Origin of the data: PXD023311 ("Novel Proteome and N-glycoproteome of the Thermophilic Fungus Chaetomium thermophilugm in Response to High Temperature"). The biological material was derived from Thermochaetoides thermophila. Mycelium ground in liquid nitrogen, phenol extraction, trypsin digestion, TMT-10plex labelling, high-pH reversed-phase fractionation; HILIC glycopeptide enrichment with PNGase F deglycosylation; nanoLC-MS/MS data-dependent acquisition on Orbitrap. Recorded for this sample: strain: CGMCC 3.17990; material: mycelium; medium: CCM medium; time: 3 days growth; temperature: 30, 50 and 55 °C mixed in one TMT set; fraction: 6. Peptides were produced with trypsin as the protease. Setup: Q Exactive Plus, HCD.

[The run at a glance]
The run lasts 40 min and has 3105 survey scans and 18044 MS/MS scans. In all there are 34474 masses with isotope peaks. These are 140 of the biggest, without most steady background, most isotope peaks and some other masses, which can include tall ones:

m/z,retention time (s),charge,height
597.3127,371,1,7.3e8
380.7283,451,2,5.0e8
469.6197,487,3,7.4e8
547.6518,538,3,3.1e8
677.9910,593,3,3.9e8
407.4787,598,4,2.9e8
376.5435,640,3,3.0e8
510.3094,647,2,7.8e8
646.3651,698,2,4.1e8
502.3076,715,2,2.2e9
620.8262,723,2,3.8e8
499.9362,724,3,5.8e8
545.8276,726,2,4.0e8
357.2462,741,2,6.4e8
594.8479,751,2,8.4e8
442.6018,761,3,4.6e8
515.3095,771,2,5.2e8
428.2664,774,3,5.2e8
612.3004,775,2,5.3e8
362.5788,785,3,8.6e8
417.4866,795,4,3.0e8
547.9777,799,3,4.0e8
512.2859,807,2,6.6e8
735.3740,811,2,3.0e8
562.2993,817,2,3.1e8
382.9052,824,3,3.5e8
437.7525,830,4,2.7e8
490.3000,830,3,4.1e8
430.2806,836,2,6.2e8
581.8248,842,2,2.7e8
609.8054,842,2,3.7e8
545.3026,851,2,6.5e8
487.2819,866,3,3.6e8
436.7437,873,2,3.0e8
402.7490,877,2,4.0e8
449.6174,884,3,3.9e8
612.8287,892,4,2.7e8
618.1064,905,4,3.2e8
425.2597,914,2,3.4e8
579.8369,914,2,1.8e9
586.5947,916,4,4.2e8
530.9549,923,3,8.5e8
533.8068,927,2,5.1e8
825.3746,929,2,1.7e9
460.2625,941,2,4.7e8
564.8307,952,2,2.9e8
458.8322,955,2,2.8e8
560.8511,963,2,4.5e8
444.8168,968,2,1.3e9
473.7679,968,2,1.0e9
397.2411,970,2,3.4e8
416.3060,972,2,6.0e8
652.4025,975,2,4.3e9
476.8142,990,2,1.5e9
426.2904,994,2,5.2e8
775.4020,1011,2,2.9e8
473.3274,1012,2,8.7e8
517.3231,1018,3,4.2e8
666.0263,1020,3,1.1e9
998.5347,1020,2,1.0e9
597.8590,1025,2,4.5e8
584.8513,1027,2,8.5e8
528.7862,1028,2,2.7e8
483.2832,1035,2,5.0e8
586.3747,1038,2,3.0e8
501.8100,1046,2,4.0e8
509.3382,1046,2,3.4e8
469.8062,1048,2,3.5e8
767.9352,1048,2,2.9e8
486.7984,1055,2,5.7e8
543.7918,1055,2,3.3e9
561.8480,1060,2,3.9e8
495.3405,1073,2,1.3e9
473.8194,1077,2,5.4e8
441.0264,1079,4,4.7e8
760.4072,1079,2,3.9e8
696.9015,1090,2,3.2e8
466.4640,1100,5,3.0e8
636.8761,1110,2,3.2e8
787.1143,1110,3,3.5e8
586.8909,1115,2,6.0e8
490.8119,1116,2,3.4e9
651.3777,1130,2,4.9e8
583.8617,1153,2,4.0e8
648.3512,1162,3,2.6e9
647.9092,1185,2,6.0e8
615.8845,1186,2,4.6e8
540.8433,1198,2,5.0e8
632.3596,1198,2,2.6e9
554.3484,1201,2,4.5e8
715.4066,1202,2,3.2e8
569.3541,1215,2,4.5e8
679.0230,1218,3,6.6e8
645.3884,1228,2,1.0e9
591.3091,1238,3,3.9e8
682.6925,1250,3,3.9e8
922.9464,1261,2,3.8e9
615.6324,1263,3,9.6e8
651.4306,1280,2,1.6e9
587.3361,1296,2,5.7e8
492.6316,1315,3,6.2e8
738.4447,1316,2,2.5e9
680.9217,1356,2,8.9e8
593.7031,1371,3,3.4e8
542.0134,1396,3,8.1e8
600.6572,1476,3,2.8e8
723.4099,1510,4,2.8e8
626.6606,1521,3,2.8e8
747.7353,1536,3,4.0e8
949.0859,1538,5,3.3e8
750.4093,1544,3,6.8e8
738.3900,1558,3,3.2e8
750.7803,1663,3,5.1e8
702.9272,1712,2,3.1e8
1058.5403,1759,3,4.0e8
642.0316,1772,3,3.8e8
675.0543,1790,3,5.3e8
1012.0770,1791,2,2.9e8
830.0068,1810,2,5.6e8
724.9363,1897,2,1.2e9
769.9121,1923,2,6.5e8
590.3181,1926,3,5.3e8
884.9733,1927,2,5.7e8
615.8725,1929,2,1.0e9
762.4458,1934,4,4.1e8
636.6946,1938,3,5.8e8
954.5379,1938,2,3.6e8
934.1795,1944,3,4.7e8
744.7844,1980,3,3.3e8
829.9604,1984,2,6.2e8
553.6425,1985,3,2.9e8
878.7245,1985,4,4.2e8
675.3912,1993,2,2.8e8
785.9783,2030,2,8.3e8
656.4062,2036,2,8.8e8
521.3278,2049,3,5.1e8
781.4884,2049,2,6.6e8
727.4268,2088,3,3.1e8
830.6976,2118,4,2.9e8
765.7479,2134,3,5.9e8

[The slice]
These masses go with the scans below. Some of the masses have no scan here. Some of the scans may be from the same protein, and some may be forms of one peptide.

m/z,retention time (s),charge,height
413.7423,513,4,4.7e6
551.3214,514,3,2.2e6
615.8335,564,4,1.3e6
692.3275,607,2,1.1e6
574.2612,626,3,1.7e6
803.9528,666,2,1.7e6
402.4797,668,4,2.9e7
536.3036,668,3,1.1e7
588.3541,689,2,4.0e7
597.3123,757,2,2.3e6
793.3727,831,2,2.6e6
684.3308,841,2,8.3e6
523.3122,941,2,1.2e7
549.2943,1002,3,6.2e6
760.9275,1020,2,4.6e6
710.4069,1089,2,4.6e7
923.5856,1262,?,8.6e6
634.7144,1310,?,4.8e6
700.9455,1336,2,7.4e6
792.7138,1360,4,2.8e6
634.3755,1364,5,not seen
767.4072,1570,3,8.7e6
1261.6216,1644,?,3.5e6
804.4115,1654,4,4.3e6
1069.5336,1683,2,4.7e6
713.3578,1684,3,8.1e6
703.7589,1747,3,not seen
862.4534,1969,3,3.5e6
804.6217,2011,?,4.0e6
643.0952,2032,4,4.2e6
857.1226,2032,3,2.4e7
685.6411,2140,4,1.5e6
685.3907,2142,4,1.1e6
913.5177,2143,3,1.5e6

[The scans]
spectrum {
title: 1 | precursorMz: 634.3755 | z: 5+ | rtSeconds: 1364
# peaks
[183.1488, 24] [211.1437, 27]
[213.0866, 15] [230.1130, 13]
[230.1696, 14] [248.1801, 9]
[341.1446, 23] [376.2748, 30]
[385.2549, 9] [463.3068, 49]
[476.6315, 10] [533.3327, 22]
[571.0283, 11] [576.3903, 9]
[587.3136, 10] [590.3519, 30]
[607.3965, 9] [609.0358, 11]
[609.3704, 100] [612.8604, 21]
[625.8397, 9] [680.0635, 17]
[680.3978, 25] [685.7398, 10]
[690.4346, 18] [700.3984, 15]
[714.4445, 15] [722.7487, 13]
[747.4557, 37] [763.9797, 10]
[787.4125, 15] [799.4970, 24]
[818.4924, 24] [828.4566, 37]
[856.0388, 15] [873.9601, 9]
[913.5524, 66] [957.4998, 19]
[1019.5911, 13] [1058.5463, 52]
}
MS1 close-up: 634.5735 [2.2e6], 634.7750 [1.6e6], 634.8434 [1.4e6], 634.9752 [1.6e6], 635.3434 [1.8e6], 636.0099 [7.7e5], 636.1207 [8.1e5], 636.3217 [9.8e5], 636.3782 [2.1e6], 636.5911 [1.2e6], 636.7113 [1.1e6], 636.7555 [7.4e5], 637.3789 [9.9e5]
Explained peaks: DP internal = 213.0866, intact tag = 230.1696, PDQ internal = 341.1446, y1 = 376.2748, y2 = 463.3068, b7(3+) = 476.6315, b9(3+) = 533.3327, b10(3+) = 571.0283, y3 = 576.3903, b5(2+) = 607.3965, b11(3+) = 609.3704, b13(3+) = 680.0635, b13(3+) M+1 = 680.3978, y5 = 690.4346, b7(2+) = 714.4445, b14(3+) = 722.7487, y6 = 747.4557, b8(2+) = 763.9797, b9(2+) = 799.4970, y7 = 818.4924, b10(2+) = 856.0388, b11(2+) = 913.5524, b13(2+) = 1019.5911
Candidates:
1) (tmt)-K(tmt)K(tmt)PGDVDVALDPDQLAAGGGLSK(tmt) | 0.99

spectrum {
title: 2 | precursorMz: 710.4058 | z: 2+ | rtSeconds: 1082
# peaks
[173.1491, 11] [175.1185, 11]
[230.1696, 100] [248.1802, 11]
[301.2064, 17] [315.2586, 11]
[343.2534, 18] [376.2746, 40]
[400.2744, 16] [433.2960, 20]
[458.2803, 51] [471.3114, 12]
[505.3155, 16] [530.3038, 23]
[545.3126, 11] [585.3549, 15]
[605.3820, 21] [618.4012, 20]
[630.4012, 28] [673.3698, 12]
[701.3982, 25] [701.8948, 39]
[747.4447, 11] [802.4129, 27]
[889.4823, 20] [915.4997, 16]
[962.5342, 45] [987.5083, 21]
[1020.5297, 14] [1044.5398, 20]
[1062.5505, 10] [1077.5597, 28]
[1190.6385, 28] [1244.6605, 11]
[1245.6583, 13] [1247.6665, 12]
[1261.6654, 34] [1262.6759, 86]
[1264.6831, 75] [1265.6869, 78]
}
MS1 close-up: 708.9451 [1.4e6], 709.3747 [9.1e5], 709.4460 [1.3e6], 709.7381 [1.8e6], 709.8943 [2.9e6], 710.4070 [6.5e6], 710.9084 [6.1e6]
Explained peaks: intact tag = 230.1696, a1 = 315.2586, b1 = 343.2534, y1 = 376.2746, b2 = 458.2803, y2 = 505.3155, b3 = 545.3126, y3 = 618.4012, b4 = 673.3698, prec-18(2+) = 701.3982, prec-17(2+) = 701.8948, y4 = 747.4447, b5 = 802.4129, b6 = 915.4997, y6 = 962.5342, b7 = 1044.5398, y7 = 1077.5597
Candidates:
1) (tmt)-LDSQELEK(tmt) | 0.99

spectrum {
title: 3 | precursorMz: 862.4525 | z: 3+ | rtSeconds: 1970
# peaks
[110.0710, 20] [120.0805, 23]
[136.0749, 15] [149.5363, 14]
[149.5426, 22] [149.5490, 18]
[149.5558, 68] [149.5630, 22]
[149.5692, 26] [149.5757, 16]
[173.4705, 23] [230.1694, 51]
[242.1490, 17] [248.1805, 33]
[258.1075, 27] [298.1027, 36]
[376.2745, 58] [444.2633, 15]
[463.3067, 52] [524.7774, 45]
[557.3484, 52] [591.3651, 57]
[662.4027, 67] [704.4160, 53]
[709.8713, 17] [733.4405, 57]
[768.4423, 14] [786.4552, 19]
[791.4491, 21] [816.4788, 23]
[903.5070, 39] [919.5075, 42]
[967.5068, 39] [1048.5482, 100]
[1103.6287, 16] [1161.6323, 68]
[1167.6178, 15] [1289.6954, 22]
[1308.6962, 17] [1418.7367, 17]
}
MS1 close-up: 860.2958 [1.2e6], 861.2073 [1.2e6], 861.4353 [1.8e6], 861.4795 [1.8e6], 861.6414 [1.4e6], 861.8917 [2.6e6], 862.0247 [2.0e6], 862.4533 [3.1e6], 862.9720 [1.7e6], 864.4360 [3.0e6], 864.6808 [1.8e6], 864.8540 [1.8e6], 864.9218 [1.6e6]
Explained peaks: Imm-F = 120.0805, intact tag = 230.1694, LQ internal = 242.1490, QE internal = 258.1075, y1 = 376.2745, b2 = 444.2633, y2 = 463.3067, b3 = 557.3484, y3 = 591.3651, y4 = 662.4027, b4 = 704.4160, y5 = 733.4405, b5 = 791.4491, y6-64 = 816.4788, y7-64 = 903.5070, b6 = 919.5075, y7 = 967.5068, b7 = 1048.5482, y9-64 = 1103.6287, b8 = 1161.6323, y9 = 1167.6178, b9 = 1289.6954, b10 = 1418.7367
Candidates:
1) (tmt)-DVIFSQELQESLSM(ox)AAQSK(tmt) | 0.99

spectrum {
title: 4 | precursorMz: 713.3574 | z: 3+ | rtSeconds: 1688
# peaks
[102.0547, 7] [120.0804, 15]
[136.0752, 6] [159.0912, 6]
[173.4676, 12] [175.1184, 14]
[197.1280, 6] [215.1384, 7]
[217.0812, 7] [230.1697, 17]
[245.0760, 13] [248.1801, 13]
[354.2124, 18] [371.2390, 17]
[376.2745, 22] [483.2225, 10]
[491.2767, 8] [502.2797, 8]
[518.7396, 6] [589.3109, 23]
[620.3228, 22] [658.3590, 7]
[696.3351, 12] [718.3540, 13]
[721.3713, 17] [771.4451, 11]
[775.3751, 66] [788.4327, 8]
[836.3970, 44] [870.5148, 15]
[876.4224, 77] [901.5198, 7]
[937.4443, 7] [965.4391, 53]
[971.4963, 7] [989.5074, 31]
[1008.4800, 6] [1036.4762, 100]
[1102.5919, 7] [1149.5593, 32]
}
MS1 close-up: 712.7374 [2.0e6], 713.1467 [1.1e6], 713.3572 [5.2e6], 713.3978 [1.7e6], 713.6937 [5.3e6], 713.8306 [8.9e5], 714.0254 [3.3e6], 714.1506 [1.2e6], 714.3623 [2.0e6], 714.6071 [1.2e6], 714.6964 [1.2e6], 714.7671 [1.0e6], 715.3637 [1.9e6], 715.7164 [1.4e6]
Explained peaks: Imm-E = 102.0547, Imm-F = 120.0804, y1 = 175.1184, PV internal = 197.1280, LT internal = 215.1384, TD internal = 217.0812, intact tag = 230.1697, DE internal = 245.0760, y3-17 = 354.2124, y3 = 371.2390, b2 = 491.2767, y4 = 502.2797, y5 = 589.3109, b3 = 620.3228, y6 = 718.3540, b4 = 721.3713, y7 = 775.3751, b5 = 836.3970, y8 = 876.4224, a6 = 937.4443, b6 = 965.4391, y9-18 = 971.4963, y9 = 989.5074, a7 = 1008.4800, b7 = 1036.4762, y10 = 1102.5919, b8 = 1149.5593
Candidates:
1) (tmt)-NFETDEALLTGESMPVR | 0.99

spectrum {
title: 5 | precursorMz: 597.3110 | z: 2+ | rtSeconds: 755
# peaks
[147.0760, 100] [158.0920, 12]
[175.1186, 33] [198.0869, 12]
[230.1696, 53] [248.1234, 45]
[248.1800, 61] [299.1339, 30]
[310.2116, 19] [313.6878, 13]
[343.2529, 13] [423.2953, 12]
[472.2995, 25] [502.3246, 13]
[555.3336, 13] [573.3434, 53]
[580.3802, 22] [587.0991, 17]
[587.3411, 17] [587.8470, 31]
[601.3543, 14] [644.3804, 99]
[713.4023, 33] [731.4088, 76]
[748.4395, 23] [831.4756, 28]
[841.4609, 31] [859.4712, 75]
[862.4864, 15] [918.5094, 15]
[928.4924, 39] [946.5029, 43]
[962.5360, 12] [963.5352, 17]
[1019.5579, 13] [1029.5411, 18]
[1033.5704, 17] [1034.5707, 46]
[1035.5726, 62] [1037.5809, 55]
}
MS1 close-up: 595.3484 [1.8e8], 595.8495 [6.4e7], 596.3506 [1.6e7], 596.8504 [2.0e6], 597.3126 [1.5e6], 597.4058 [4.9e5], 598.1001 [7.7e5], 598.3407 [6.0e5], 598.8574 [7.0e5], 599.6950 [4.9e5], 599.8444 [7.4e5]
Explained peaks: y1 = 147.0760, intact tag = 230.1696, y2 = 248.1234, b1 = 343.2529, b2 = 472.2995, b3-18 = 555.3336, b3 = 573.3434, b4 = 644.3804, b5-18 = 713.4023, b5 = 731.4088, a6 = 831.4756, b6-18 = 841.4609, b6 = 859.4712, a7 = 918.5094, b7-18 = 928.4924, b7 = 946.5029, b8-18 = 1029.5411
Candidates:
1) (tmt)-LETASQSTQ | 0.99

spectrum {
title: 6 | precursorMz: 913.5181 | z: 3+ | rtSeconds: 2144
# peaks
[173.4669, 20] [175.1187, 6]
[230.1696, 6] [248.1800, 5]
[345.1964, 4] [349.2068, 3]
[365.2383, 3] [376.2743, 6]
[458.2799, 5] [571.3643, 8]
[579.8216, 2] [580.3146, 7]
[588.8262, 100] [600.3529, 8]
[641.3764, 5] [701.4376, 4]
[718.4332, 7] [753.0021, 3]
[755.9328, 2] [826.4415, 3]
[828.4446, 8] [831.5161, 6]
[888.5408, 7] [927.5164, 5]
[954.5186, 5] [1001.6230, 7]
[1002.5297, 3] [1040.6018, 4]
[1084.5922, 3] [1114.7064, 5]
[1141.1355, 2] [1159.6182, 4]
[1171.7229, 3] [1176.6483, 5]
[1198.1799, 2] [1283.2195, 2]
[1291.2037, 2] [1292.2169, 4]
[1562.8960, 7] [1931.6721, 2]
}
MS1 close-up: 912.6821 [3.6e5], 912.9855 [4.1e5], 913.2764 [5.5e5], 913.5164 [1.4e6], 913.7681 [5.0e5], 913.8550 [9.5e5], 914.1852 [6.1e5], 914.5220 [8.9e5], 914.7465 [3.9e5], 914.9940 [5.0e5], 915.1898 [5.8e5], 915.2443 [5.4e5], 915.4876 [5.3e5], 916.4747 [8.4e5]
Explained peaks: y1 = 175.1187, intact tag = 230.1696, b1 = 345.1964, b2 = 458.2799, b3 = 571.3643, y11-18(2+) = 579.8216, y11-17(2+) = 580.3146, y11(2+) = 588.8262, b4 = 718.4332, y8 = 826.4415, b5 = 831.5161, b6 = 888.5408, y18(2+) = 954.5186, b7 = 1001.6230, y20(2+) = 1084.5922, b8 = 1114.7064, y21(2+) = 1141.1355, y11-17 = 1159.6182, b9 = 1171.7229, y11 = 1176.6483, b12 = 1562.8960
Candidates:
1) (tmt)-DLIFLGLIGLYDPPRPESAPAVR | 0.99

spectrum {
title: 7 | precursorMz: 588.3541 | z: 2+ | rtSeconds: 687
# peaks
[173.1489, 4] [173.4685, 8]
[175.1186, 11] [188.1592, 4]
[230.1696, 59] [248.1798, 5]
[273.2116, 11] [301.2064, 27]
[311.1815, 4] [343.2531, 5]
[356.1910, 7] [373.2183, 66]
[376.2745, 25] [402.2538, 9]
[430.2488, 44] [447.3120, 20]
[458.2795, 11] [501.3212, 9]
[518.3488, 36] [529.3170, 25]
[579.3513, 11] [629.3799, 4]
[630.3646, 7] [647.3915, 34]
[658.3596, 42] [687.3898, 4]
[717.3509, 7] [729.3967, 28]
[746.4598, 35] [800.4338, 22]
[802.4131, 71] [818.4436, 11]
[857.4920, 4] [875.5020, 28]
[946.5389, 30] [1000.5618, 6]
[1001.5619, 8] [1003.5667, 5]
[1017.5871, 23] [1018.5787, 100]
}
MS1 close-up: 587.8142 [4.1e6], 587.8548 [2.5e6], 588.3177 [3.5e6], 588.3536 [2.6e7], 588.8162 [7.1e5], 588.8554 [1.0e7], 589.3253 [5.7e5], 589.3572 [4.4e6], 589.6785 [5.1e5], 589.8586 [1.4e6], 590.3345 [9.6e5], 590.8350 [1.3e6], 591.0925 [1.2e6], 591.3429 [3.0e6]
Explained peaks: intact tag = 230.1696, a1 = 273.2116, b1 = 301.2064, y1 = 376.2745, a2 = 402.2538, b2 = 430.2488, y2 = 447.3120, a3 = 501.3212, y3 = 518.3488, b3 = 529.3170, prec-18(2+) = 579.3513, y4-18 = 629.3799, y4-17 = 630.3646, y4 = 647.3915, b4 = 658.3596, b5 = 729.3967, y5 = 746.4598, b6 = 800.4338, y6-18 = 857.4920, y6 = 875.5020
Candidates:
1) (tmt)-AEVEAAK(tmt) | 0.99
Probable second peptide in the scan: (tmt)-LDTQDPTR/2 at m/z 587.82, with y1 = 175.1186, y3 = 373.2183, b2 = 458.2795, b4 = 687.3898, y6 = 717.3509, b5 = 802.4131

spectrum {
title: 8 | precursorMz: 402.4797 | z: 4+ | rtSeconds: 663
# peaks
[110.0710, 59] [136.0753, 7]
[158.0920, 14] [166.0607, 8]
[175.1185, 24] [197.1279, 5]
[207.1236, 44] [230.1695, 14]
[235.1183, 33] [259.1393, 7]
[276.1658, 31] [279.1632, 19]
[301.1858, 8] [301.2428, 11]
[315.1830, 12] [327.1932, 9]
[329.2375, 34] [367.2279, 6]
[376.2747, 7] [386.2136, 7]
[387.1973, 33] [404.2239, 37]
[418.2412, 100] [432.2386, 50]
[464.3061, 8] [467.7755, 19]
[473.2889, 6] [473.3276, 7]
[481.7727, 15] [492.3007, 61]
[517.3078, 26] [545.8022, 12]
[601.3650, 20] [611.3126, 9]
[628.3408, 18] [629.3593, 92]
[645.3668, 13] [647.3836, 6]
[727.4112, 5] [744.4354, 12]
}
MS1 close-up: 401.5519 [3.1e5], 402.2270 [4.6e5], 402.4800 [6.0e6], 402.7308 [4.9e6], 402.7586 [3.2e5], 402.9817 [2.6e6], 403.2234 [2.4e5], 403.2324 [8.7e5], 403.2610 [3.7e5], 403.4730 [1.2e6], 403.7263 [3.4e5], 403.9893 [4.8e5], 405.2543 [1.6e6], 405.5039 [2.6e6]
Explained peaks: Imm-H = 110.0710, Imm-Y = 136.0753, y1-17 = 158.0920, y1 = 175.1185, HP-28 internal = 207.1236, intact tag = 230.1695, HP internal = 235.1183, y2-17 = 259.1393, y2 = 276.1658, a1 = 301.2428, b3(2+) = 315.1830, b1 = 329.2375, y3-18 = 386.2136, y3-17 = 387.1973, y3 = 404.2239, b5(2+) = 432.2386, a2 = 464.3061, b6(2+) = 481.7727, b2 = 492.3007, y4 = 517.3078, b7(2+) = 545.8022, a3 = 601.3650, y5-17 = 628.3408, b3 = 629.3593, y5 = 645.3668, y6-17 = 727.4112, y6 = 744.4354
Candidates:
1) (tmt)-VYHPHVQLQTR | 0.99

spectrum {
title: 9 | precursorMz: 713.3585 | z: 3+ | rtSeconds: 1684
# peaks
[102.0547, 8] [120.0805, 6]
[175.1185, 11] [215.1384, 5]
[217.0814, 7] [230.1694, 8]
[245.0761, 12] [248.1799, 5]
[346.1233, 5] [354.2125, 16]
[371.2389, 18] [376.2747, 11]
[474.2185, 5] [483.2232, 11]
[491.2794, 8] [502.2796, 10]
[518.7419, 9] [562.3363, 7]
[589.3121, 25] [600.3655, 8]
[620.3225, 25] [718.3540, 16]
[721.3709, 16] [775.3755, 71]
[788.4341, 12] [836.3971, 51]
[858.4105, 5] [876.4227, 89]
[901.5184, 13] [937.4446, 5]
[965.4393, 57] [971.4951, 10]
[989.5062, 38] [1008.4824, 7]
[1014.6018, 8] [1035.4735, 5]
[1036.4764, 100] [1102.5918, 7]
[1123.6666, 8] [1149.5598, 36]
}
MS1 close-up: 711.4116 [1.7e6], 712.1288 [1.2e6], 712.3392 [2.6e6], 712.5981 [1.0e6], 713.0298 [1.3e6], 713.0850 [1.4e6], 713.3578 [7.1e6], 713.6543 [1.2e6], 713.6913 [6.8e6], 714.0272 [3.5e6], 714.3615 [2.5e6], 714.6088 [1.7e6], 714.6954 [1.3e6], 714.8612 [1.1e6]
Same precursor as scan 4 and at about the same time. Recurring here: that scan's y3, y4, y5, y6, y7, y8, y9 and y10.
Explained peaks: Imm-E = 102.0547, Imm-F = 120.0805, y1 = 175.1185, LT internal = 215.1384, TD internal = 217.0814, intact tag = 230.1694, DE internal = 245.0761, ETD internal = 346.1233, y3-17 = 354.2125, y3 = 371.2389, b2 = 491.2794, y4 = 502.2796, y5 = 589.3121, b3 = 620.3225, y6 = 718.3540, b4 = 721.3709, y7 = 775.3755, b5 = 836.3971, y8-18 = 858.4105, y8 = 876.4227, a6 = 937.4446, b6 = 965.4393, y9-18 = 971.4951, y9 = 989.5062, a7 = 1008.4824, b7 = 1036.4764, y10 = 1102.5918, b8 = 1149.5598
Candidates:
1) (tmt)-NFETDEALLTGESMPVR | 0.99

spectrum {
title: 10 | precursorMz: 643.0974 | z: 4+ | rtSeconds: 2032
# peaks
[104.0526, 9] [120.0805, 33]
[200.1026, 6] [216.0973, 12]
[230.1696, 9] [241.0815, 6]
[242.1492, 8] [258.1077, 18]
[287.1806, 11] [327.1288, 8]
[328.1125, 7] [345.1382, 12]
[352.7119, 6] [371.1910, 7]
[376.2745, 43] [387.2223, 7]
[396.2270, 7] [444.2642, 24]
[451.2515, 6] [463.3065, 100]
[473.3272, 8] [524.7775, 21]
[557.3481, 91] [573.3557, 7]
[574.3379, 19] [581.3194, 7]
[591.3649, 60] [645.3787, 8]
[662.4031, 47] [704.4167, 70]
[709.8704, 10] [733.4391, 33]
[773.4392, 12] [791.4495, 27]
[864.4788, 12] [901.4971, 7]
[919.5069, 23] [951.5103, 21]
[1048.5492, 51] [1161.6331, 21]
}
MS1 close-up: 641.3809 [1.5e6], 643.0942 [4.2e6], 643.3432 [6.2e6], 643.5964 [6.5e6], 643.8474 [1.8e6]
Against scan 3, the neutral mass is about 15.98 Da lighter. Shared peaks include that scan's b6, b7, b8, y1, y2, y3, y4 and y5. Moved by the same mass: scan 3's y7 to 951.5103.
Explained peaks: Imm-M = 104.0526, Imm-F = 120.0805, AQ internal = 200.1026, SQ internal = 216.0973, intact tag = 230.1696, LQ internal = 242.1492, QE internal = 258.1077, y3-18(2+) = 287.1806, SQE-18 internal = 327.1288, SQE internal = 345.1382, QEL internal = 371.1910, y1 = 376.2745, b2 = 444.2642, y2 = 463.3065, b3 = 557.3481, y3-18 = 573.3557, y3-17 = 574.3379, y3 = 591.3649, y4-17 = 645.3787, y4 = 662.4031, b4 = 704.4167, y5 = 733.4391, b5-18 = 773.4392, b5 = 791.4495, y6 = 864.4788, b6-18 = 901.4971, b6 = 919.5069, y7 = 951.5103, b7 = 1048.5492, b8 = 1161.6331
Candidates:
1) (tmt)-DVIFSQELQESLSMAAQSK(tmt) | 0.90

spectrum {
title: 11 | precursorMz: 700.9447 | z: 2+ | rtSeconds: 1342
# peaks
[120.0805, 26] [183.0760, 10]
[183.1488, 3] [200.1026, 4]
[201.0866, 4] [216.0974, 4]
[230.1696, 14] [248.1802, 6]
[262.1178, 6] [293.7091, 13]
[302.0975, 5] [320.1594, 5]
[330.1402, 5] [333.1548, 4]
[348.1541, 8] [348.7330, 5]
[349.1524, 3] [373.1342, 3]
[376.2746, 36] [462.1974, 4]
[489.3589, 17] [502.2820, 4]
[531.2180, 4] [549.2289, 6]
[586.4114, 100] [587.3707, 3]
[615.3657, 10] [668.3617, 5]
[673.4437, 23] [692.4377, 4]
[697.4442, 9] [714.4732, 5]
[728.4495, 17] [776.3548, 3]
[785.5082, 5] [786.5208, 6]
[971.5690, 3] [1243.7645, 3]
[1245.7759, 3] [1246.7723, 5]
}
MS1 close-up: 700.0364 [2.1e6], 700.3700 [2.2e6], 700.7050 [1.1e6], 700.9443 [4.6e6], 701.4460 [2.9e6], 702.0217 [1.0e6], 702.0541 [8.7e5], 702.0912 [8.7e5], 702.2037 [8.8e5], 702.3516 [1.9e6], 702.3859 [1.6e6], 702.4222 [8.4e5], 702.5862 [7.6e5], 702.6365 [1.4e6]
Explained peaks: intact tag = 230.1696, y1 = 376.2746, b3 = 502.2820, a4 = 587.3707, b4 = 615.3657, y4 = 673.4437, prec-17(2+) = 692.4377, b5 = 728.4495, y5 = 786.5208
Candidates:
1) (tmt)-GTNLLPTVK(tmt) | 0.99

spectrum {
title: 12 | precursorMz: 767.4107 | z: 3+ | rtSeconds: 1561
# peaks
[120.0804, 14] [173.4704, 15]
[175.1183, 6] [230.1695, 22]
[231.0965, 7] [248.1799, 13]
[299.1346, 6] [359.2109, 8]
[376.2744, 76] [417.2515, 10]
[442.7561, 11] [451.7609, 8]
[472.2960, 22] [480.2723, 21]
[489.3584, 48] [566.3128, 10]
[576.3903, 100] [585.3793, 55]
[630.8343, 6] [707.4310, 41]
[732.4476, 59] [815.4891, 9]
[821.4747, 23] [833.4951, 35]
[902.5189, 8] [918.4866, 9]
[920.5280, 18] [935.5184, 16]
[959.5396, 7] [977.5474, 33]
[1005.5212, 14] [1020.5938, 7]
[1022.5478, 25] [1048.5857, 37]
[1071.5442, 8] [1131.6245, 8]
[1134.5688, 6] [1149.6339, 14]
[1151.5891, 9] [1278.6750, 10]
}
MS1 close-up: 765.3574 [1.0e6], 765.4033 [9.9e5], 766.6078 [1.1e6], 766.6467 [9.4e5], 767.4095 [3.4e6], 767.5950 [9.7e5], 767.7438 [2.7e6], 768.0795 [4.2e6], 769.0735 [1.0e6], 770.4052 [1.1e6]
Explained peaks: Imm-F = 120.0804, intact tag = 230.1695, TE internal = 231.0965, b1 = 359.2109, y1 = 376.2744, b2 = 472.2960, y2 = 489.3584, y3 = 576.3903, b3 = 585.3793, y4 = 707.4310, b4 = 732.4476, b5-18 = 815.4891, y5 = 821.4747, b5 = 833.4951, b6-18 = 902.5189, y6-17 = 918.4866, b6 = 920.5280, y6 = 935.5184, b7-18 = 959.5396, b7 = 977.5474, y7-17 = 1005.5212, a8 = 1020.5938, y7 = 1022.5478, b8 = 1048.5857, b9-18 = 1131.6245, y8-17 = 1134.5688, b9 = 1149.6339, y8 = 1151.5891, b10 = 1278.6750
Candidates:
1) (tmt)-EIIFTSGATESNNMSIK(tmt) | 0.99

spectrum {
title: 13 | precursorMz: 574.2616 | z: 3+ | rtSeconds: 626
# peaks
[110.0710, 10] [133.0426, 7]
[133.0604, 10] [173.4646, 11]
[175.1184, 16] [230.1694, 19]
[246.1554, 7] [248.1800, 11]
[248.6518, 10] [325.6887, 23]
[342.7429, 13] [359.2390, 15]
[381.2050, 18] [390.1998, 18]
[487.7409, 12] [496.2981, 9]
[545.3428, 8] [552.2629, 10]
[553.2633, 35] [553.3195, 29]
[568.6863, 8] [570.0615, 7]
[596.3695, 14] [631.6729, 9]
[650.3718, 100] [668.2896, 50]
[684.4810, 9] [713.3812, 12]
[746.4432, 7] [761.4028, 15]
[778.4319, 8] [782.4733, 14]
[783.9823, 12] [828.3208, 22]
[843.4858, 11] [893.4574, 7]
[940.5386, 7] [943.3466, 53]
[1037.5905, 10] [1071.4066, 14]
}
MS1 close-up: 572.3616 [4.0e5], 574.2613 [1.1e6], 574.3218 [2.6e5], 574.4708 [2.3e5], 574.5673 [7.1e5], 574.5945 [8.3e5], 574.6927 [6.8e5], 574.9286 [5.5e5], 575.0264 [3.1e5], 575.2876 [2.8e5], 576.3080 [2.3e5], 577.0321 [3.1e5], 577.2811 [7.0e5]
Explained peaks: Imm-H = 110.0710, Imm-C(cam) = 133.0426, y1 = 175.1184, intact tag = 230.1694, y2 = 246.1554, y4(2+) = 248.6518, y6(2+) = 325.6887, y3 = 359.2390, y7-17(2+) = 381.2050, b1 = 390.1998, y4 = 496.2981, b2 = 553.2633, y5 = 553.3195, y6 = 650.3718, b3 = 668.2896, y7-17 = 761.4028, y7 = 778.4319, b4 = 828.3208, y8 = 893.4574, b5 = 943.3466, b6 = 1071.4066
Candidates:
1) (tmt)-C(cam)YN(deam)C(cam)DQPGHLAR | 0.99

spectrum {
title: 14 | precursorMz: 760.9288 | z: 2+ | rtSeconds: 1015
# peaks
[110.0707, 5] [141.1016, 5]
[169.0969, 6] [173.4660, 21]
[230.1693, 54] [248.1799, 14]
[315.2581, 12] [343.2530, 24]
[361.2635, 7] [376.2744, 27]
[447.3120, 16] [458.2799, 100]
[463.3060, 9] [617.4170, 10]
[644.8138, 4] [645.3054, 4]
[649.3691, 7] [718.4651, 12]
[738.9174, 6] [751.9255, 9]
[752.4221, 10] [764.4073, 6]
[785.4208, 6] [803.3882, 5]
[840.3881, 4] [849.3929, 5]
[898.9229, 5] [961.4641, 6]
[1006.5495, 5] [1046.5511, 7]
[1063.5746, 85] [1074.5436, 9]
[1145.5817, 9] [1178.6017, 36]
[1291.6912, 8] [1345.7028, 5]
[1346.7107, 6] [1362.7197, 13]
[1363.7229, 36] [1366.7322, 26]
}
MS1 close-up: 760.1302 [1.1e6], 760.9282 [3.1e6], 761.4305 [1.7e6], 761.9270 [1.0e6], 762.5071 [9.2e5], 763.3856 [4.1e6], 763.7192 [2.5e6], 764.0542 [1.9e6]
Explained peaks: intact tag = 230.1693, a1 = 315.2581, b1 = 343.2530, y1 = 376.2744, y2 = 447.3120, b2 = 458.2799, y4 = 617.4170, y5 = 718.4651, prec-18(2+) = 751.9255, prec-18(2+) M+1 = 752.4221, b5 = 803.3882, b7 = 961.4641, y7 = 1006.5495, y8-17 = 1046.5511, y8 = 1063.5746, b8 = 1074.5436, b9 = 1145.5817, y9 = 1178.6017
Candidates:
1) (tmt)-LN(deam)GC(cam)QTGLAK(tmt) | 0.99

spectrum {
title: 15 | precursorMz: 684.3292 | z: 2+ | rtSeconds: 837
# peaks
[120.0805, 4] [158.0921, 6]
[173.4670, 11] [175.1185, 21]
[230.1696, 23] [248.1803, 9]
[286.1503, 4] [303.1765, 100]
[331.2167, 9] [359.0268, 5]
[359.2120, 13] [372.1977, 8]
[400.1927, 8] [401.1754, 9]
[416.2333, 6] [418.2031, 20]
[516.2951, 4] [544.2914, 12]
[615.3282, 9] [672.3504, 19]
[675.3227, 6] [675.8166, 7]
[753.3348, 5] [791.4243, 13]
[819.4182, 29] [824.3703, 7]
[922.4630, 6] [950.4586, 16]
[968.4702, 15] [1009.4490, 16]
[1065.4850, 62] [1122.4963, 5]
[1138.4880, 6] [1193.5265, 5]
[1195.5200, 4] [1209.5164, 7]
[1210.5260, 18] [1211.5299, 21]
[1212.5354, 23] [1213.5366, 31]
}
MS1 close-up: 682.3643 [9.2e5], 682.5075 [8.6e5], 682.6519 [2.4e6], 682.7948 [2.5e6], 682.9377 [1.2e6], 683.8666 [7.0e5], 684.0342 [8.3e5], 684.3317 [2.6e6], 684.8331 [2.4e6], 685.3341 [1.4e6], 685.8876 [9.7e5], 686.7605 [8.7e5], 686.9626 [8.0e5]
Explained peaks: Imm-F = 120.0805, y1-17 = 158.0921, y1 = 175.1185, intact tag = 230.1696, y3-17 = 286.1503, y3 = 303.1765, a1 = 331.2167, b1 = 359.2120, y4-18 = 400.1927, y4-17 = 401.1754, b2 = 416.2333, y4 = 418.2031, a3 = 516.2951, b3 = 544.2914, b4 = 615.3282, b5 = 672.3504, prec-18(2+) = 675.3227, prec-17(2+) = 675.8166, y7 = 753.3348, a6 = 791.4243, b6 = 819.4182, y8 = 824.3703, a7 = 922.4630, b7 = 950.4586, y10 = 1009.4490, b8 = 1065.4850, b9 = 1122.4963
Candidates:
1) (tmt)-EGQAGFMN(deam)GAR | 0.99

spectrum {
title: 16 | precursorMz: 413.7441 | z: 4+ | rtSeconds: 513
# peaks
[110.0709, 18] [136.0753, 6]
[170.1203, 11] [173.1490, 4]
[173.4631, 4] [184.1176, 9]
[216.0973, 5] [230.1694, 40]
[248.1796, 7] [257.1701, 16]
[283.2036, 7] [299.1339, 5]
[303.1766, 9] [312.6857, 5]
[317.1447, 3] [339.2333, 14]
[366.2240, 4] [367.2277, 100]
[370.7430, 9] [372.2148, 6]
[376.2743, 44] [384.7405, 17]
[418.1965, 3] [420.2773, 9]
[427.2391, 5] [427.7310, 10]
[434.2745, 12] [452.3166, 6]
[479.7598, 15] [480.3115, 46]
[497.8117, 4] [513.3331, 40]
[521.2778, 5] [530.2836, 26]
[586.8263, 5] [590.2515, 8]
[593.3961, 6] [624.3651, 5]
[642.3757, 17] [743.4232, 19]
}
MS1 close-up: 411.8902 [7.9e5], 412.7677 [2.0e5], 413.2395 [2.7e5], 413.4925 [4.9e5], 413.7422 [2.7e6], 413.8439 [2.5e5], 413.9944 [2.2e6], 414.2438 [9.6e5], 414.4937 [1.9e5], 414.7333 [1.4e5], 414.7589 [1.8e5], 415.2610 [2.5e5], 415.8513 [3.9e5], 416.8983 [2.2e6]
Explained peaks: Imm-H = 110.0709, b1(2+) = 184.1176, SQ internal = 216.0973, intact tag = 230.1694, y2(2+) = 257.1701, TSQ-18 internal = 299.1339, y3-18(2+) = 312.6857, TSQ internal = 317.1447, a1 = 339.2333, b1 = 367.2277, y4(2+) = 372.2148, y1 = 376.2743, y5-18(2+) = 427.2391, y5-17(2+) = 427.7310, a2 = 452.3166, y6(2+) = 479.7598, b2 = 480.3115, y2 = 513.3331, y7-18(2+) = 521.2778, y7(2+) = 530.2836, y8(2+) = 586.8263, b3 = 593.3961, y3-18 = 624.3651, y3 = 642.3757, y4 = 743.4232
Candidates:
1) (tmt)-HIITSQTEHK(tmt) | 0.99

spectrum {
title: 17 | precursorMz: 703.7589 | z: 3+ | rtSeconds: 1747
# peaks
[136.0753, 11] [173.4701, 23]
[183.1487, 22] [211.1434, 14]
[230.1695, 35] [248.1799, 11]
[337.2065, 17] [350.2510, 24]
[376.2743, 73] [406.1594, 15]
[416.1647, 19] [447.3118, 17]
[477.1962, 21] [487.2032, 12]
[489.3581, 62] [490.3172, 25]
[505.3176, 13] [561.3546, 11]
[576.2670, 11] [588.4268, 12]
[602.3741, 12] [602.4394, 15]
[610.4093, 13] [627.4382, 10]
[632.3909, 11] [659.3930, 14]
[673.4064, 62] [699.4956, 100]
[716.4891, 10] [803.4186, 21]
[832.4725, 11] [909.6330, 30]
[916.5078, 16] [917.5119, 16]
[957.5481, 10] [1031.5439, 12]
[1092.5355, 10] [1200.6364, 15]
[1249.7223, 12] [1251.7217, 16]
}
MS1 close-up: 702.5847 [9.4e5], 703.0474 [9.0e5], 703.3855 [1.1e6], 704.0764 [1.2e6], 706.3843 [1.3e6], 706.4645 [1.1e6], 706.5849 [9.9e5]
Explained peaks: none
Candidates: no confident match

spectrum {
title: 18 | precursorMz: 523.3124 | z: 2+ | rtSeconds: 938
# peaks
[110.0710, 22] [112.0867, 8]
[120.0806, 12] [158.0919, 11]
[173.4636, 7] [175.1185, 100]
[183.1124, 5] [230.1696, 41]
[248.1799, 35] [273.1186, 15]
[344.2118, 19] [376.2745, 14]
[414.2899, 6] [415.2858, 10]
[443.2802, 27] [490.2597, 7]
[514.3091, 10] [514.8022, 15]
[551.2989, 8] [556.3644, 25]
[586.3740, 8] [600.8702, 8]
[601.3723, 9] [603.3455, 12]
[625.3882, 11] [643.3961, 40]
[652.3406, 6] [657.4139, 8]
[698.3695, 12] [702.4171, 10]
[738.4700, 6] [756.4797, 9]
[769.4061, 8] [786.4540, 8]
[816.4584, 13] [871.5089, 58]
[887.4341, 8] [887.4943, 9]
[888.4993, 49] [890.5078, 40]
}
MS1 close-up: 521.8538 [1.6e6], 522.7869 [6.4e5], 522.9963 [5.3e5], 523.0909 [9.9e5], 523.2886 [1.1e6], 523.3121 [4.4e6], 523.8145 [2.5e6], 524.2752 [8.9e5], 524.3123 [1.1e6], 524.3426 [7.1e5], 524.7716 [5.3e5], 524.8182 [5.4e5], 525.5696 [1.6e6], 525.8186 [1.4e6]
Explained peaks: Imm-R-17 = 112.0867, y1-17 = 158.0919, y1 = 175.1185, intact tag = 230.1696, y2-17 = 273.1186, b1 = 344.2118, a2 = 415.2858, b2 = 443.2802, y4 = 490.2597, prec-18(2+) = 514.3091, prec-17(2+) = 514.8022, b3 = 556.3644, y5 = 603.3455, b4-18 = 625.3882, b4 = 643.3961, y6 = 702.4171, b5-18 = 738.4700, b5 = 756.4797, b6 = 871.5089
Candidates:
1) (tmt)-NVISIDR | 0.99

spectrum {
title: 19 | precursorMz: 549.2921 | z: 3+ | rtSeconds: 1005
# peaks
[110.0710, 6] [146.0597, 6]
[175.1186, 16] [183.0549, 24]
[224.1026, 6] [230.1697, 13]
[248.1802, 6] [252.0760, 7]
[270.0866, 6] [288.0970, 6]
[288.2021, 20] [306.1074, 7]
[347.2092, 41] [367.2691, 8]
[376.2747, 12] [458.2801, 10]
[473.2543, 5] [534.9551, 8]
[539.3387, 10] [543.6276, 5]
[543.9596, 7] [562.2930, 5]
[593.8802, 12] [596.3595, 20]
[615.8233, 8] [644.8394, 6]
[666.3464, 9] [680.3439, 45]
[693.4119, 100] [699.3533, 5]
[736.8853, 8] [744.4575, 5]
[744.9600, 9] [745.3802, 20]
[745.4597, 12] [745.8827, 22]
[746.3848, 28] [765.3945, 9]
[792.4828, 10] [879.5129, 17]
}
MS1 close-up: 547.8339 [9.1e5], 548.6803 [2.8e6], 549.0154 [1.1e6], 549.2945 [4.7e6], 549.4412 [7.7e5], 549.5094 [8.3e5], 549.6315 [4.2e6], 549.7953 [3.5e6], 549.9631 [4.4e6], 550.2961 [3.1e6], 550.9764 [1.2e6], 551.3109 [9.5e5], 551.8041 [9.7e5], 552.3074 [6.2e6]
Explained peaks: none
Candidates: not identified

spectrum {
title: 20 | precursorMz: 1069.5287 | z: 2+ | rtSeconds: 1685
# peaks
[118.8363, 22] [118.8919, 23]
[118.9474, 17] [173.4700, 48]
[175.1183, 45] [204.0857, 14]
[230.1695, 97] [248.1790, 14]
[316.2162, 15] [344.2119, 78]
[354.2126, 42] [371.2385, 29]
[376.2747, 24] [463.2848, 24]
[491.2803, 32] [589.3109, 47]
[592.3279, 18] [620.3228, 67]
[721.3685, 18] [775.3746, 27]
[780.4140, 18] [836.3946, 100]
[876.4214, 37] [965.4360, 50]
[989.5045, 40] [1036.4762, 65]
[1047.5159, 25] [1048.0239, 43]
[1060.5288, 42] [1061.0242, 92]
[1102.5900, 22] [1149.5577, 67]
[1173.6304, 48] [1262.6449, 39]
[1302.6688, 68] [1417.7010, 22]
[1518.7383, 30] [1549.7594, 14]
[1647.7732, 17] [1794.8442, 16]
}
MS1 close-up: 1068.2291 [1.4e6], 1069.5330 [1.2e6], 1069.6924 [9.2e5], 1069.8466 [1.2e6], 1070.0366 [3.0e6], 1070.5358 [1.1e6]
Same neutral mass as scan 4, in a different charge state and at about the same time. The peaks in common include that scan's b8, y1, y3, y5, y7, y8, y9 and y10.
Explained peaks: y1 = 175.1183, intact tag = 230.1695, a1 = 316.2162, b1 = 344.2119, y3-17 = 354.2126, y3 = 371.2385, a2 = 463.2848, b2 = 491.2803, y5 = 589.3109, a3 = 592.3279, b3 = 620.3228, b4 = 721.3685, y7 = 775.3746, b5 = 836.3946, y8 = 876.4214, b6 = 965.4360, y9 = 989.5045, b7 = 1036.4762, prec-18(2+) = 1060.5288, prec-17(2+) = 1061.0242, y10 = 1102.5900, b8 = 1149.5577, y11 = 1173.6304, b9 = 1262.6449, y12 = 1302.6688, y13 = 1417.7010, y14 = 1518.7383, b12 = 1549.7594, y15 = 1647.7732, y16 = 1794.8442
Candidates:
1) (tmt)-NFETDEALLTGESMPVR | 0.99

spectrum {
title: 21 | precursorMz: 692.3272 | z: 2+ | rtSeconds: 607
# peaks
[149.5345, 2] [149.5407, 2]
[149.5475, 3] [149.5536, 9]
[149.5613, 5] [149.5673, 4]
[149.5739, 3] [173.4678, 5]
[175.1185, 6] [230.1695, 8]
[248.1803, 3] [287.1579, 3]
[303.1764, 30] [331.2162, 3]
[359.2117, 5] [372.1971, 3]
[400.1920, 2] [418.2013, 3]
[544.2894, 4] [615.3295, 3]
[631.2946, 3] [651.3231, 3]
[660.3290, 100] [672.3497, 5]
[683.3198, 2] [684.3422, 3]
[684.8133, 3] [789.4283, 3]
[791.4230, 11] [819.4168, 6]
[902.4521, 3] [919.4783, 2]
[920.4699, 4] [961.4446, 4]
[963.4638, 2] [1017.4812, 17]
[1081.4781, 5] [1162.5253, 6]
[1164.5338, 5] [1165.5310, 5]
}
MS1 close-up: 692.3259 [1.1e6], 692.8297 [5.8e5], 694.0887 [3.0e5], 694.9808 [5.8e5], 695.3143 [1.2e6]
Compared with scan 15, this peptide measures about 16.00 Da heavier. Recurring here: that scan's b1, b3, b4, b5, b6, y1, y3 and y4. Shifted by that mass: that scan's b8 to 1081.4781.
Explained peaks: y1 = 175.1185, intact tag = 230.1695, y3 = 303.1764, a1 = 331.2162, b1 = 359.2117, y4-18 = 400.1920, y4 = 418.2013, b3 = 544.2894, b4 = 615.3295, prec-64(2+) = 660.3290, b5 = 672.3497, prec-18(2+) = 683.3198, a6 = 791.4230, b6 = 819.4168, b7-64 = 902.4521, y10-64 = 961.4446, b8-64 = 1017.4812, b8 = 1081.4781
Candidates:
1) (tmt)-EGQAGFM(ox)N(deam)GAR | 0.99

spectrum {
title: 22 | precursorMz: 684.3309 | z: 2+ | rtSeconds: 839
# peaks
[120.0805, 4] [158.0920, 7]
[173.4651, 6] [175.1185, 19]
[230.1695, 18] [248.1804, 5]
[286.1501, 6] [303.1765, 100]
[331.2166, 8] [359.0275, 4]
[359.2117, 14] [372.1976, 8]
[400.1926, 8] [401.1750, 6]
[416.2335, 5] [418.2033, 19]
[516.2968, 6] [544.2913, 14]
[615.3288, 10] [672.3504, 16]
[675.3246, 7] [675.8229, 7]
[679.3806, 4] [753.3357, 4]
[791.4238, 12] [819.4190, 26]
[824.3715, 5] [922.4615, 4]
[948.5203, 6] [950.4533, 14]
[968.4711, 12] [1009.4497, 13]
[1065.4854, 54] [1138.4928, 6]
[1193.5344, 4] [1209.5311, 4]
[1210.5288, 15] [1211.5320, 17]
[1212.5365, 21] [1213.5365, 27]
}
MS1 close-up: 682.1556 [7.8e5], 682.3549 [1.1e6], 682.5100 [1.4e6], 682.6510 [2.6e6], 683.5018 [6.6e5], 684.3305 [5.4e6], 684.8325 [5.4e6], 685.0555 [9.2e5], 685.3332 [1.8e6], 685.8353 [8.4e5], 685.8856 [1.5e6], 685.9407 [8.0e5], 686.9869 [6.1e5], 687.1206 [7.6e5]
Same precursor as scan 15 and at about the same time. Recurring here: scan 15's b7, b8, y1, y3, y4, y7, y8 and y10.
Explained peaks: Imm-F = 120.0805, y1-17 = 158.0920, y1 = 175.1185, intact tag = 230.1695, y3-17 = 286.1501, y3 = 303.1765, a1 = 331.2166, b1 = 359.2117, y4-18 = 400.1926, y4-17 = 401.1750, b2 = 416.2335, y4 = 418.2033, a3 = 516.2968, b3 = 544.2913, b4 = 615.3288, b5 = 672.3504, prec-18(2+) = 675.3246, prec-17(2+) = 675.8229, y7 = 753.3357, a6 = 791.4238, b6 = 819.4190, y8 = 824.3715, a7 = 922.4615, b7 = 950.4533, y10 = 1009.4497, b8 = 1065.4854, b10 = 1193.5344
Candidates:
1) (tmt)-EGQAGFMN(deam)GAR | 0.99

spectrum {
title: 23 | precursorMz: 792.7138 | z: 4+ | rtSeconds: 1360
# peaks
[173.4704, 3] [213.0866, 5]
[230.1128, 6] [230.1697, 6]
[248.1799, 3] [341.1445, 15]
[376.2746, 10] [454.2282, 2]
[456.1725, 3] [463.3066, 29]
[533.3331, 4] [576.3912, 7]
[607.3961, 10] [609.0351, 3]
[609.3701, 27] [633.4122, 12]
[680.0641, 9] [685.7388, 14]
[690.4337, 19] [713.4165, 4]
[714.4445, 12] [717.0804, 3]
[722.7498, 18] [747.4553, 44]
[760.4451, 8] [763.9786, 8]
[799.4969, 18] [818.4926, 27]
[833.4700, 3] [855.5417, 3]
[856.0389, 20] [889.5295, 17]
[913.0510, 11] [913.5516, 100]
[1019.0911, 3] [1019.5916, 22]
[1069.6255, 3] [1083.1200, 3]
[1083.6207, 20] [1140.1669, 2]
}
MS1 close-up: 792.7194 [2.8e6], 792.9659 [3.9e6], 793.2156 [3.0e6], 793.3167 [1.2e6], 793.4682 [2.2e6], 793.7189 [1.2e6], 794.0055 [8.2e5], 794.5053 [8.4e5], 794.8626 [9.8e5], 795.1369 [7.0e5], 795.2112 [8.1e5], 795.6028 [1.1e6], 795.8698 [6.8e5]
The same neutral mass as scan 1, in a different charge state and at about the same time. The peaks in common include scan 1's b13(3+), b14(3+), y1, y2, y3, y5, y6 and y7.
Explained peaks: DP internal = 213.0866, intact tag = 230.1697, PDQ internal = 341.1445, y1 = 376.2746, PDQL internal = 454.2282, DPDQ internal = 456.1725, y2 = 463.3066, b9(3+) = 533.3331, y3 = 576.3912, b5(2+) = 607.3961, b11(3+) = 609.3701, y4 = 633.4122, b13(3+) = 680.0641, y5 = 690.4337, b7(2+) = 714.4445, b14(3+) = 722.7498, y6 = 747.4553, b15(3+) = 760.4451, b8(2+) = 763.9786, b9(2+) = 799.4969, y7 = 818.4926, b10(2+) = 856.0389, y8 = 889.5295, b11(2+) = 913.5516, b13(2+) = 1019.5916, b14(2+) = 1083.6207, b15(2+) = 1140.1669
Candidates:
1) (tmt)-K(tmt)K(tmt)PGDVDVALDPDQLAAGGGLSK(tmt) | 0.99

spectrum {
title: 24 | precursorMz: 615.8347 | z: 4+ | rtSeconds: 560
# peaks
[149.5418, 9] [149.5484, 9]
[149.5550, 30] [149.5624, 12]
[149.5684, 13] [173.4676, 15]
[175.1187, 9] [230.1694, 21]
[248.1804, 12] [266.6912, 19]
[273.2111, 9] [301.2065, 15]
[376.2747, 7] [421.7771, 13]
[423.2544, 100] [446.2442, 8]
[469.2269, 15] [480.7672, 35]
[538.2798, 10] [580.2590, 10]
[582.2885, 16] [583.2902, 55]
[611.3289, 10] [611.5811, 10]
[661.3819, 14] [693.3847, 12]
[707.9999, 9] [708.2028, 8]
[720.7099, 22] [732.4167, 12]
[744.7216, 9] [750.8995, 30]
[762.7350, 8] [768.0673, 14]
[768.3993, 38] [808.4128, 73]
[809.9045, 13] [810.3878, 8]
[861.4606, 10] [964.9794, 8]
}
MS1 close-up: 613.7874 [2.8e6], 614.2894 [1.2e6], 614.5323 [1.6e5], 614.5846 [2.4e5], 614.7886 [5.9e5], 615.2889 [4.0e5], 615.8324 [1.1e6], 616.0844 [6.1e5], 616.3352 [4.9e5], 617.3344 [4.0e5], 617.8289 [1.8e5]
Explained peaks: y1 = 175.1187, intact tag = 230.1694, y2(2+) = 266.6912, a1 = 273.2111, b1 = 301.2065, b4(2+) = 421.7771, y5(2+) = 423.2544, y6(2+) = 480.7672, y7(2+) = 538.2798, prec-18(4+) = 611.3289, prec-17(4+) = 611.5811, b9(2+) = 693.3847, y15(3+) = 720.7099, b10(2+) = 750.8995, b15(3+) = 762.7350, b11(2+) = 808.4128, b14(2+) = 964.9794
Candidates:
1) (tmt)-APSK(tmt)PESTEN(deam)DSPEK(tmt)R | 0.80

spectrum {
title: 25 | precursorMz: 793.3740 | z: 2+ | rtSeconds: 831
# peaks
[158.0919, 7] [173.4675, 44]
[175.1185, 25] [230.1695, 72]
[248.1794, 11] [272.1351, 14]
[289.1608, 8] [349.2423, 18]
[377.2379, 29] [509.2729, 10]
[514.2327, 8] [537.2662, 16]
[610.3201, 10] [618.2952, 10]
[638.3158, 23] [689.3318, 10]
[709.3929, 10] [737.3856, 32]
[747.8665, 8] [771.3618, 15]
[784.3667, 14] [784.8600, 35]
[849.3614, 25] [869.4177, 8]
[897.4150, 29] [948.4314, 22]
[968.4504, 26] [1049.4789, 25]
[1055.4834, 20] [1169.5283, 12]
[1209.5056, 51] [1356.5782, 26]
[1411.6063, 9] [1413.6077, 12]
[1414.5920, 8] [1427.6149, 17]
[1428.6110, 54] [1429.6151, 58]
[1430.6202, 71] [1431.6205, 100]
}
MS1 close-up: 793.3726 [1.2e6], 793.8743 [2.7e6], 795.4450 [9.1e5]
Explained peaks: y1-17 = 158.0919, y1 = 175.1185, intact tag = 230.1695, y2-17 = 272.1351, y2 = 289.1608, a1 = 349.2423, b1 = 377.2379, a2 = 509.2729, y4-17 = 514.2327, b2 = 537.2662, a3 = 610.3201, y5 = 618.2952, b3 = 638.3158, y6 = 689.3318, a4 = 709.3929, b4 = 737.3856, prec-18(2+) = 784.3667, prec-17(2+) = 784.8600, y7 = 849.3614, a5 = 869.4177, b5 = 897.4150, y8 = 948.4314, b6 = 968.4504, y9 = 1049.4789, b7 = 1055.4834, b8 = 1169.5283, y10 = 1209.5056
Candidates:
1) (tmt)-FC(cam)TVC(cam)ASNQNR | 0.99

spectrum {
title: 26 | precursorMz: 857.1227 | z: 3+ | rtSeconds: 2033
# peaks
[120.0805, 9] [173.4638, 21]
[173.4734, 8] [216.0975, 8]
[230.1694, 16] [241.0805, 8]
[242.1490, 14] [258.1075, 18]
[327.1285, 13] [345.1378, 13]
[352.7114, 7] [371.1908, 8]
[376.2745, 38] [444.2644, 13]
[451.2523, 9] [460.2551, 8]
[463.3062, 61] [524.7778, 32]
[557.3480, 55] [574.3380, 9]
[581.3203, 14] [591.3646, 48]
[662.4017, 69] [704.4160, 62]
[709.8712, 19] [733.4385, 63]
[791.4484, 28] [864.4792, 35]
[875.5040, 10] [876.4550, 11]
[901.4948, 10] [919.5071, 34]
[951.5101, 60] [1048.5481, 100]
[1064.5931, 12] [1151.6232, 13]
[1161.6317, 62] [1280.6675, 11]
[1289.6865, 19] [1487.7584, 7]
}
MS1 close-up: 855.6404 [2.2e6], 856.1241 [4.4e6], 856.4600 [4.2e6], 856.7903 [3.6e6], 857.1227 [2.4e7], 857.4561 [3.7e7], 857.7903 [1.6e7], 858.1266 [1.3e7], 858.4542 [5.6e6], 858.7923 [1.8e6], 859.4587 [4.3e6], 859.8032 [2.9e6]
The same neutral mass as scan 10, at another charge and at about the same time. Recurring here: that scan's b8, y1, y2, y3, y4, y5, y6 and y7.
Explained peaks: Imm-F = 120.0805, SQ internal = 216.0975, intact tag = 230.1694, LQ internal = 242.1490, QE internal = 258.1075, SQE-18 internal = 327.1285, SQE internal = 345.1378, QEL internal = 371.1908, y1 = 376.2745, b2 = 444.2644, y2 = 463.3062, b3 = 557.3480, y3-17 = 574.3380, y3 = 591.3646, y4 = 662.4017, b4 = 704.4160, y5 = 733.4385, b5 = 791.4484, y6 = 864.4792, b6-18 = 901.4948, b6 = 919.5071, y7 = 951.5101, b7 = 1048.5481, y8 = 1064.5931, y9 = 1151.6232, b8 = 1161.6317, y10 = 1280.6675, b9 = 1289.6865, b11-18 = 1487.7584
Candidates:
1) (tmt)-DVIFSQELQESLSMAAQSK(tmt) | 0.99

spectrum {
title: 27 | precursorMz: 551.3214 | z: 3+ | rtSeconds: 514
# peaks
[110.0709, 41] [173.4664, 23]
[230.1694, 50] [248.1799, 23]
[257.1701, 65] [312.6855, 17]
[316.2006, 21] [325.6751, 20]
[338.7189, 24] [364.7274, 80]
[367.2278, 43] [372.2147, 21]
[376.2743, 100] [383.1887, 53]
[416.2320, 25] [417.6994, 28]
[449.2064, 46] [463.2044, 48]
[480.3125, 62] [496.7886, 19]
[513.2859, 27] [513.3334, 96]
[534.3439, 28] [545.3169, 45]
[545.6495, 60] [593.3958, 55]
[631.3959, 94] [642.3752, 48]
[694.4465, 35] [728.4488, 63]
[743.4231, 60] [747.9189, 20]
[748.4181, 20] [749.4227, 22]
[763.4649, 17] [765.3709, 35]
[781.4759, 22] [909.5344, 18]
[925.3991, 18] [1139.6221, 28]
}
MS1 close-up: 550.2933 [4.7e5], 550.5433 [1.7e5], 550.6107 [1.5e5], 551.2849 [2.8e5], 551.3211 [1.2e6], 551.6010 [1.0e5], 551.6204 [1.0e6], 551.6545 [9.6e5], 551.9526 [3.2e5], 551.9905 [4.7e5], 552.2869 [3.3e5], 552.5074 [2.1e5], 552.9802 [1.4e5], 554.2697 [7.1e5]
The same neutral mass as scan 16, in a different charge state and at about the same time. The peaks in common include scan 16's b2, b3, y1, y2, y2(2+), y3, y4 and y4(2+).
Explained peaks: Imm-H = 110.0709, intact tag = 230.1694, y2(2+) = 257.1701, y3-18(2+) = 312.6855, b4-18(2+) = 338.7189, b1 = 367.2278, y4(2+) = 372.2147, y1 = 376.2743, b2 = 480.3125, b7-18(2+) = 496.7886, y2 = 513.3334, prec-18(3+) = 545.3169, prec-17(3+) = 545.6495, b3 = 593.3958, y3 = 642.3752, b4 = 694.4465, y4 = 743.4231, b5-18 = 763.4649, b5 = 781.4759, b6 = 909.5344, b8 = 1139.6221
Candidates:
1) (tmt)-HIITSQTEHK(tmt) | 0.99
Probable second peptide in the scan: (tmt)-DAPHDC(cam)PPGTK(tmt)/3 at m/z 551.62, with b2 = 416.2320, b3 = 513.2859, y3 = 534.3439, y4 = 631.3959, y5 = 728.4488, b5 = 765.3709, b6 = 925.3991

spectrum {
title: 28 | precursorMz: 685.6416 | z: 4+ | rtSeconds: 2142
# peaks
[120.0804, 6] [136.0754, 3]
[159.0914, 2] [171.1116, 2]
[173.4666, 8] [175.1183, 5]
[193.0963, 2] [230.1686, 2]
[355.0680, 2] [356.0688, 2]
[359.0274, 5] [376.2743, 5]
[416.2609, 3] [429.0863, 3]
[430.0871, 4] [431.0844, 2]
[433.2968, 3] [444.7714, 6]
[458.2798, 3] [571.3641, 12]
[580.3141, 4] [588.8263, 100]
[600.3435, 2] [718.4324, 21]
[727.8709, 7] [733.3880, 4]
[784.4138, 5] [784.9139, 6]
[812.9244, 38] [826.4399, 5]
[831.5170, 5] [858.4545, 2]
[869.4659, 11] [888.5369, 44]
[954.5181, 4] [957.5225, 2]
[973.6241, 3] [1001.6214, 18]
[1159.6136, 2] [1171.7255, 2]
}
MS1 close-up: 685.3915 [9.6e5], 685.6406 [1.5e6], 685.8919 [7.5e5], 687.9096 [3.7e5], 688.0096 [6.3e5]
Explained peaks: Imm-F = 120.0804, Imm-Y = 136.0754, LG internal = 171.1116, y1 = 175.1183, intact tag = 230.1686, b2 = 458.2798, b3 = 571.3641, y11-17(2+) = 580.3141, y11(2+) = 588.8263, y6 = 600.3435, b4 = 718.4324, y13(2+) = 727.8709, y14(2+) = 784.4138, y14(2+) M+1 = 784.9139, y15(2+) = 812.9244, y8 = 826.4399, b5 = 831.5170, y16(2+) = 869.4659, b6 = 888.5369, y18(2+) = 954.5181, a7 = 973.6241, b7 = 1001.6214, y11-17 = 1159.6136, b9 = 1171.7255
Candidates:
1) (tmt)-DLIFLGLIGLYDPPRPESAPAVR with an M+1 precursor | 0.99

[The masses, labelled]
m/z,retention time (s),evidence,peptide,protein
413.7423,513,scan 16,(tmt)-HIITSQTEHK(tmt),cysteine desulfurase (G0SDB9)
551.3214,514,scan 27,(tmt)-HIITSQTEHK(tmt),cysteine desulfurase (G0SDB9)
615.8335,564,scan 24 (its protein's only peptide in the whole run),(tmt)-APSK(tmt)PESTEN(deam)DSPEK(tmt)R (uncertain),"Putative Ap-1-like transcription factor (G0SA83), if the peptide is right (rests on one peptide)"
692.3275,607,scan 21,(tmt)-EGQAGFM(ox)N(deam)GAR,Calcium/calmodulin dependent protein kinase-like protein (G0S266)
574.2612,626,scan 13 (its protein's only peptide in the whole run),(tmt)-C(cam)YN(deam)C(cam)DQPGHLAR,CCHC-type domain-containing protein (G0S9U5) (rests on one peptide)
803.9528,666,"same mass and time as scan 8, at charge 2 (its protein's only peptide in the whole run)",(tmt)-VYHPHVQLQTR,Dolichol-phosphate mannosyltransferase subunit 1 (G0S3S5) (rests on one peptide)
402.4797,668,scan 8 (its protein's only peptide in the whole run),(tmt)-VYHPHVQLQTR,Dolichol-phosphate mannosyltransferase subunit 1 (G0S3S5) (rests on one peptide)
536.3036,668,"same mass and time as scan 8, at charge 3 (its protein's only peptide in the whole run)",(tmt)-VYHPHVQLQTR,Dolichol-phosphate mannosyltransferase subunit 1 (G0S3S5) (rests on one peptide)
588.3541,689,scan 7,(tmt)-AEVEAAK(tmt),Prohibitin-like protein (G0RYG3)
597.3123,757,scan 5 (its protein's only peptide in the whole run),(tmt)-LETASQSTQ,Iron-sulfur cluster assembly protein (G0S9W5) (rests on one peptide)
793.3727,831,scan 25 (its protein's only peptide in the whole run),(tmt)-FC(cam)TVC(cam)ASNQNR,RNA polymerase II subunit A C-terminal domain phosphatase SSU72 (G0SF07) (rests on one peptide)
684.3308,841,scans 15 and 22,(tmt)-EGQAGFMN(deam)GAR,Calcium/calmodulin dependent protein kinase-like protein (G0S266)
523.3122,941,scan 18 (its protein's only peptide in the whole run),(tmt)-NVISIDR,Delta(24)-sterol reductase (G0S8W5) (rests on one peptide)
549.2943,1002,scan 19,unknown,-
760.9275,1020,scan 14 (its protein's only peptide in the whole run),(tmt)-LN(deam)GC(cam)QTGLAK(tmt),Macro domain-containing protein (G0S469) (rests on one peptide)
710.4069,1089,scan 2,(tmt)-LDSQELEK(tmt),cysteine desulfurase (G0SDB9)
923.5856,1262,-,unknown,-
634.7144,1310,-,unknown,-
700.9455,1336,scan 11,(tmt)-GTNLLPTVK(tmt),Calcium/calmodulin dependent protein kinase-like protein (G0S266)
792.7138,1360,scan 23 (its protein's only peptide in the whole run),(tmt)-K(tmt)K(tmt)PGDVDVALDPDQLAAGGGLSK(tmt),PSP proline-rich domain-containing protein (G0RYD3) (rests on one peptide)
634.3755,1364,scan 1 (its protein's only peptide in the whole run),(tmt)-K(tmt)K(tmt)PGDVDVALDPDQLAAGGGLSK(tmt),PSP proline-rich domain-containing protein (G0RYD3) (rests on one peptide)
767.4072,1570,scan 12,(tmt)-EIIFTSGATESNNMSIK(tmt),cysteine desulfurase (G0SDB9)
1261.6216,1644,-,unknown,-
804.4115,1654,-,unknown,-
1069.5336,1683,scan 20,(tmt)-NFETDEALLTGESMPVR,P-type Na(+) transporter (G0SBC9)
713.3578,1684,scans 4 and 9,(tmt)-NFETDEALLTGESMPVR,P-type Na(+) transporter (G0SBC9)
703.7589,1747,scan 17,unknown,-
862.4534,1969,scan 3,(tmt)-DVIFSQELQESLSM(ox)AAQSK(tmt),Prohibitin-like protein (G0RYG3)
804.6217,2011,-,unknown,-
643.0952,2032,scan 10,(tmt)-DVIFSQELQESLSMAAQSK(tmt),Prohibitin-like protein (G0RYG3)
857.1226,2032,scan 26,(tmt)-DVIFSQELQESLSMAAQSK(tmt),Prohibitin-like protein (G0RYG3)
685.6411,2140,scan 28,(tmt)-DLIFLGLIGLYDPPRPESAPAVR with an M+1 precursor,P-type Na(+) transporter (G0SBC9)
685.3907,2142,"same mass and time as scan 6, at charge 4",(tmt)-DLIFLGLIGLYDPPRPESAPAVR,P-type Na(+) transporter (G0SBC9)
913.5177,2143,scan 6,(tmt)-DLIFLGLIGLYDPPRPESAPAVR,P-type Na(+) transporter (G0SBC9)

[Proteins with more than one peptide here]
- Scans 2, 12, 16 and 27: 3 peptides of cysteine desulfurase (CTHT_0051230, G0SDB9, Chaetomium thermophilum). These scans cover residues 79-86, 185-201 and 215-224 of its 523 residues.
- Scans 3, 7, 10 and 26: 2 peptides of Prohibitin-like protein (CTHT_0006590, G0RYG3, Chaetomium thermophilum). These scans cover residues 226-244 and 256-262 of its 361 residues.
- Scans 4, 6, 9, 20 and 28: 2 peptides of P-type Na(+) transporter (CTHT_0049790, G0SBC9, Chaetomium thermophilum). These scans cover residues 181-197 and 630-652 of its 1100 residues.
- Scans 11, 15, 21 and 22: 2 peptides of Calcium/calmodulin dependent protein kinase-like protein (CTHT_0016150, G0S266, Chaetomium thermophilum). These scans cover residues 296-304 and 328-338 of its 475 residues.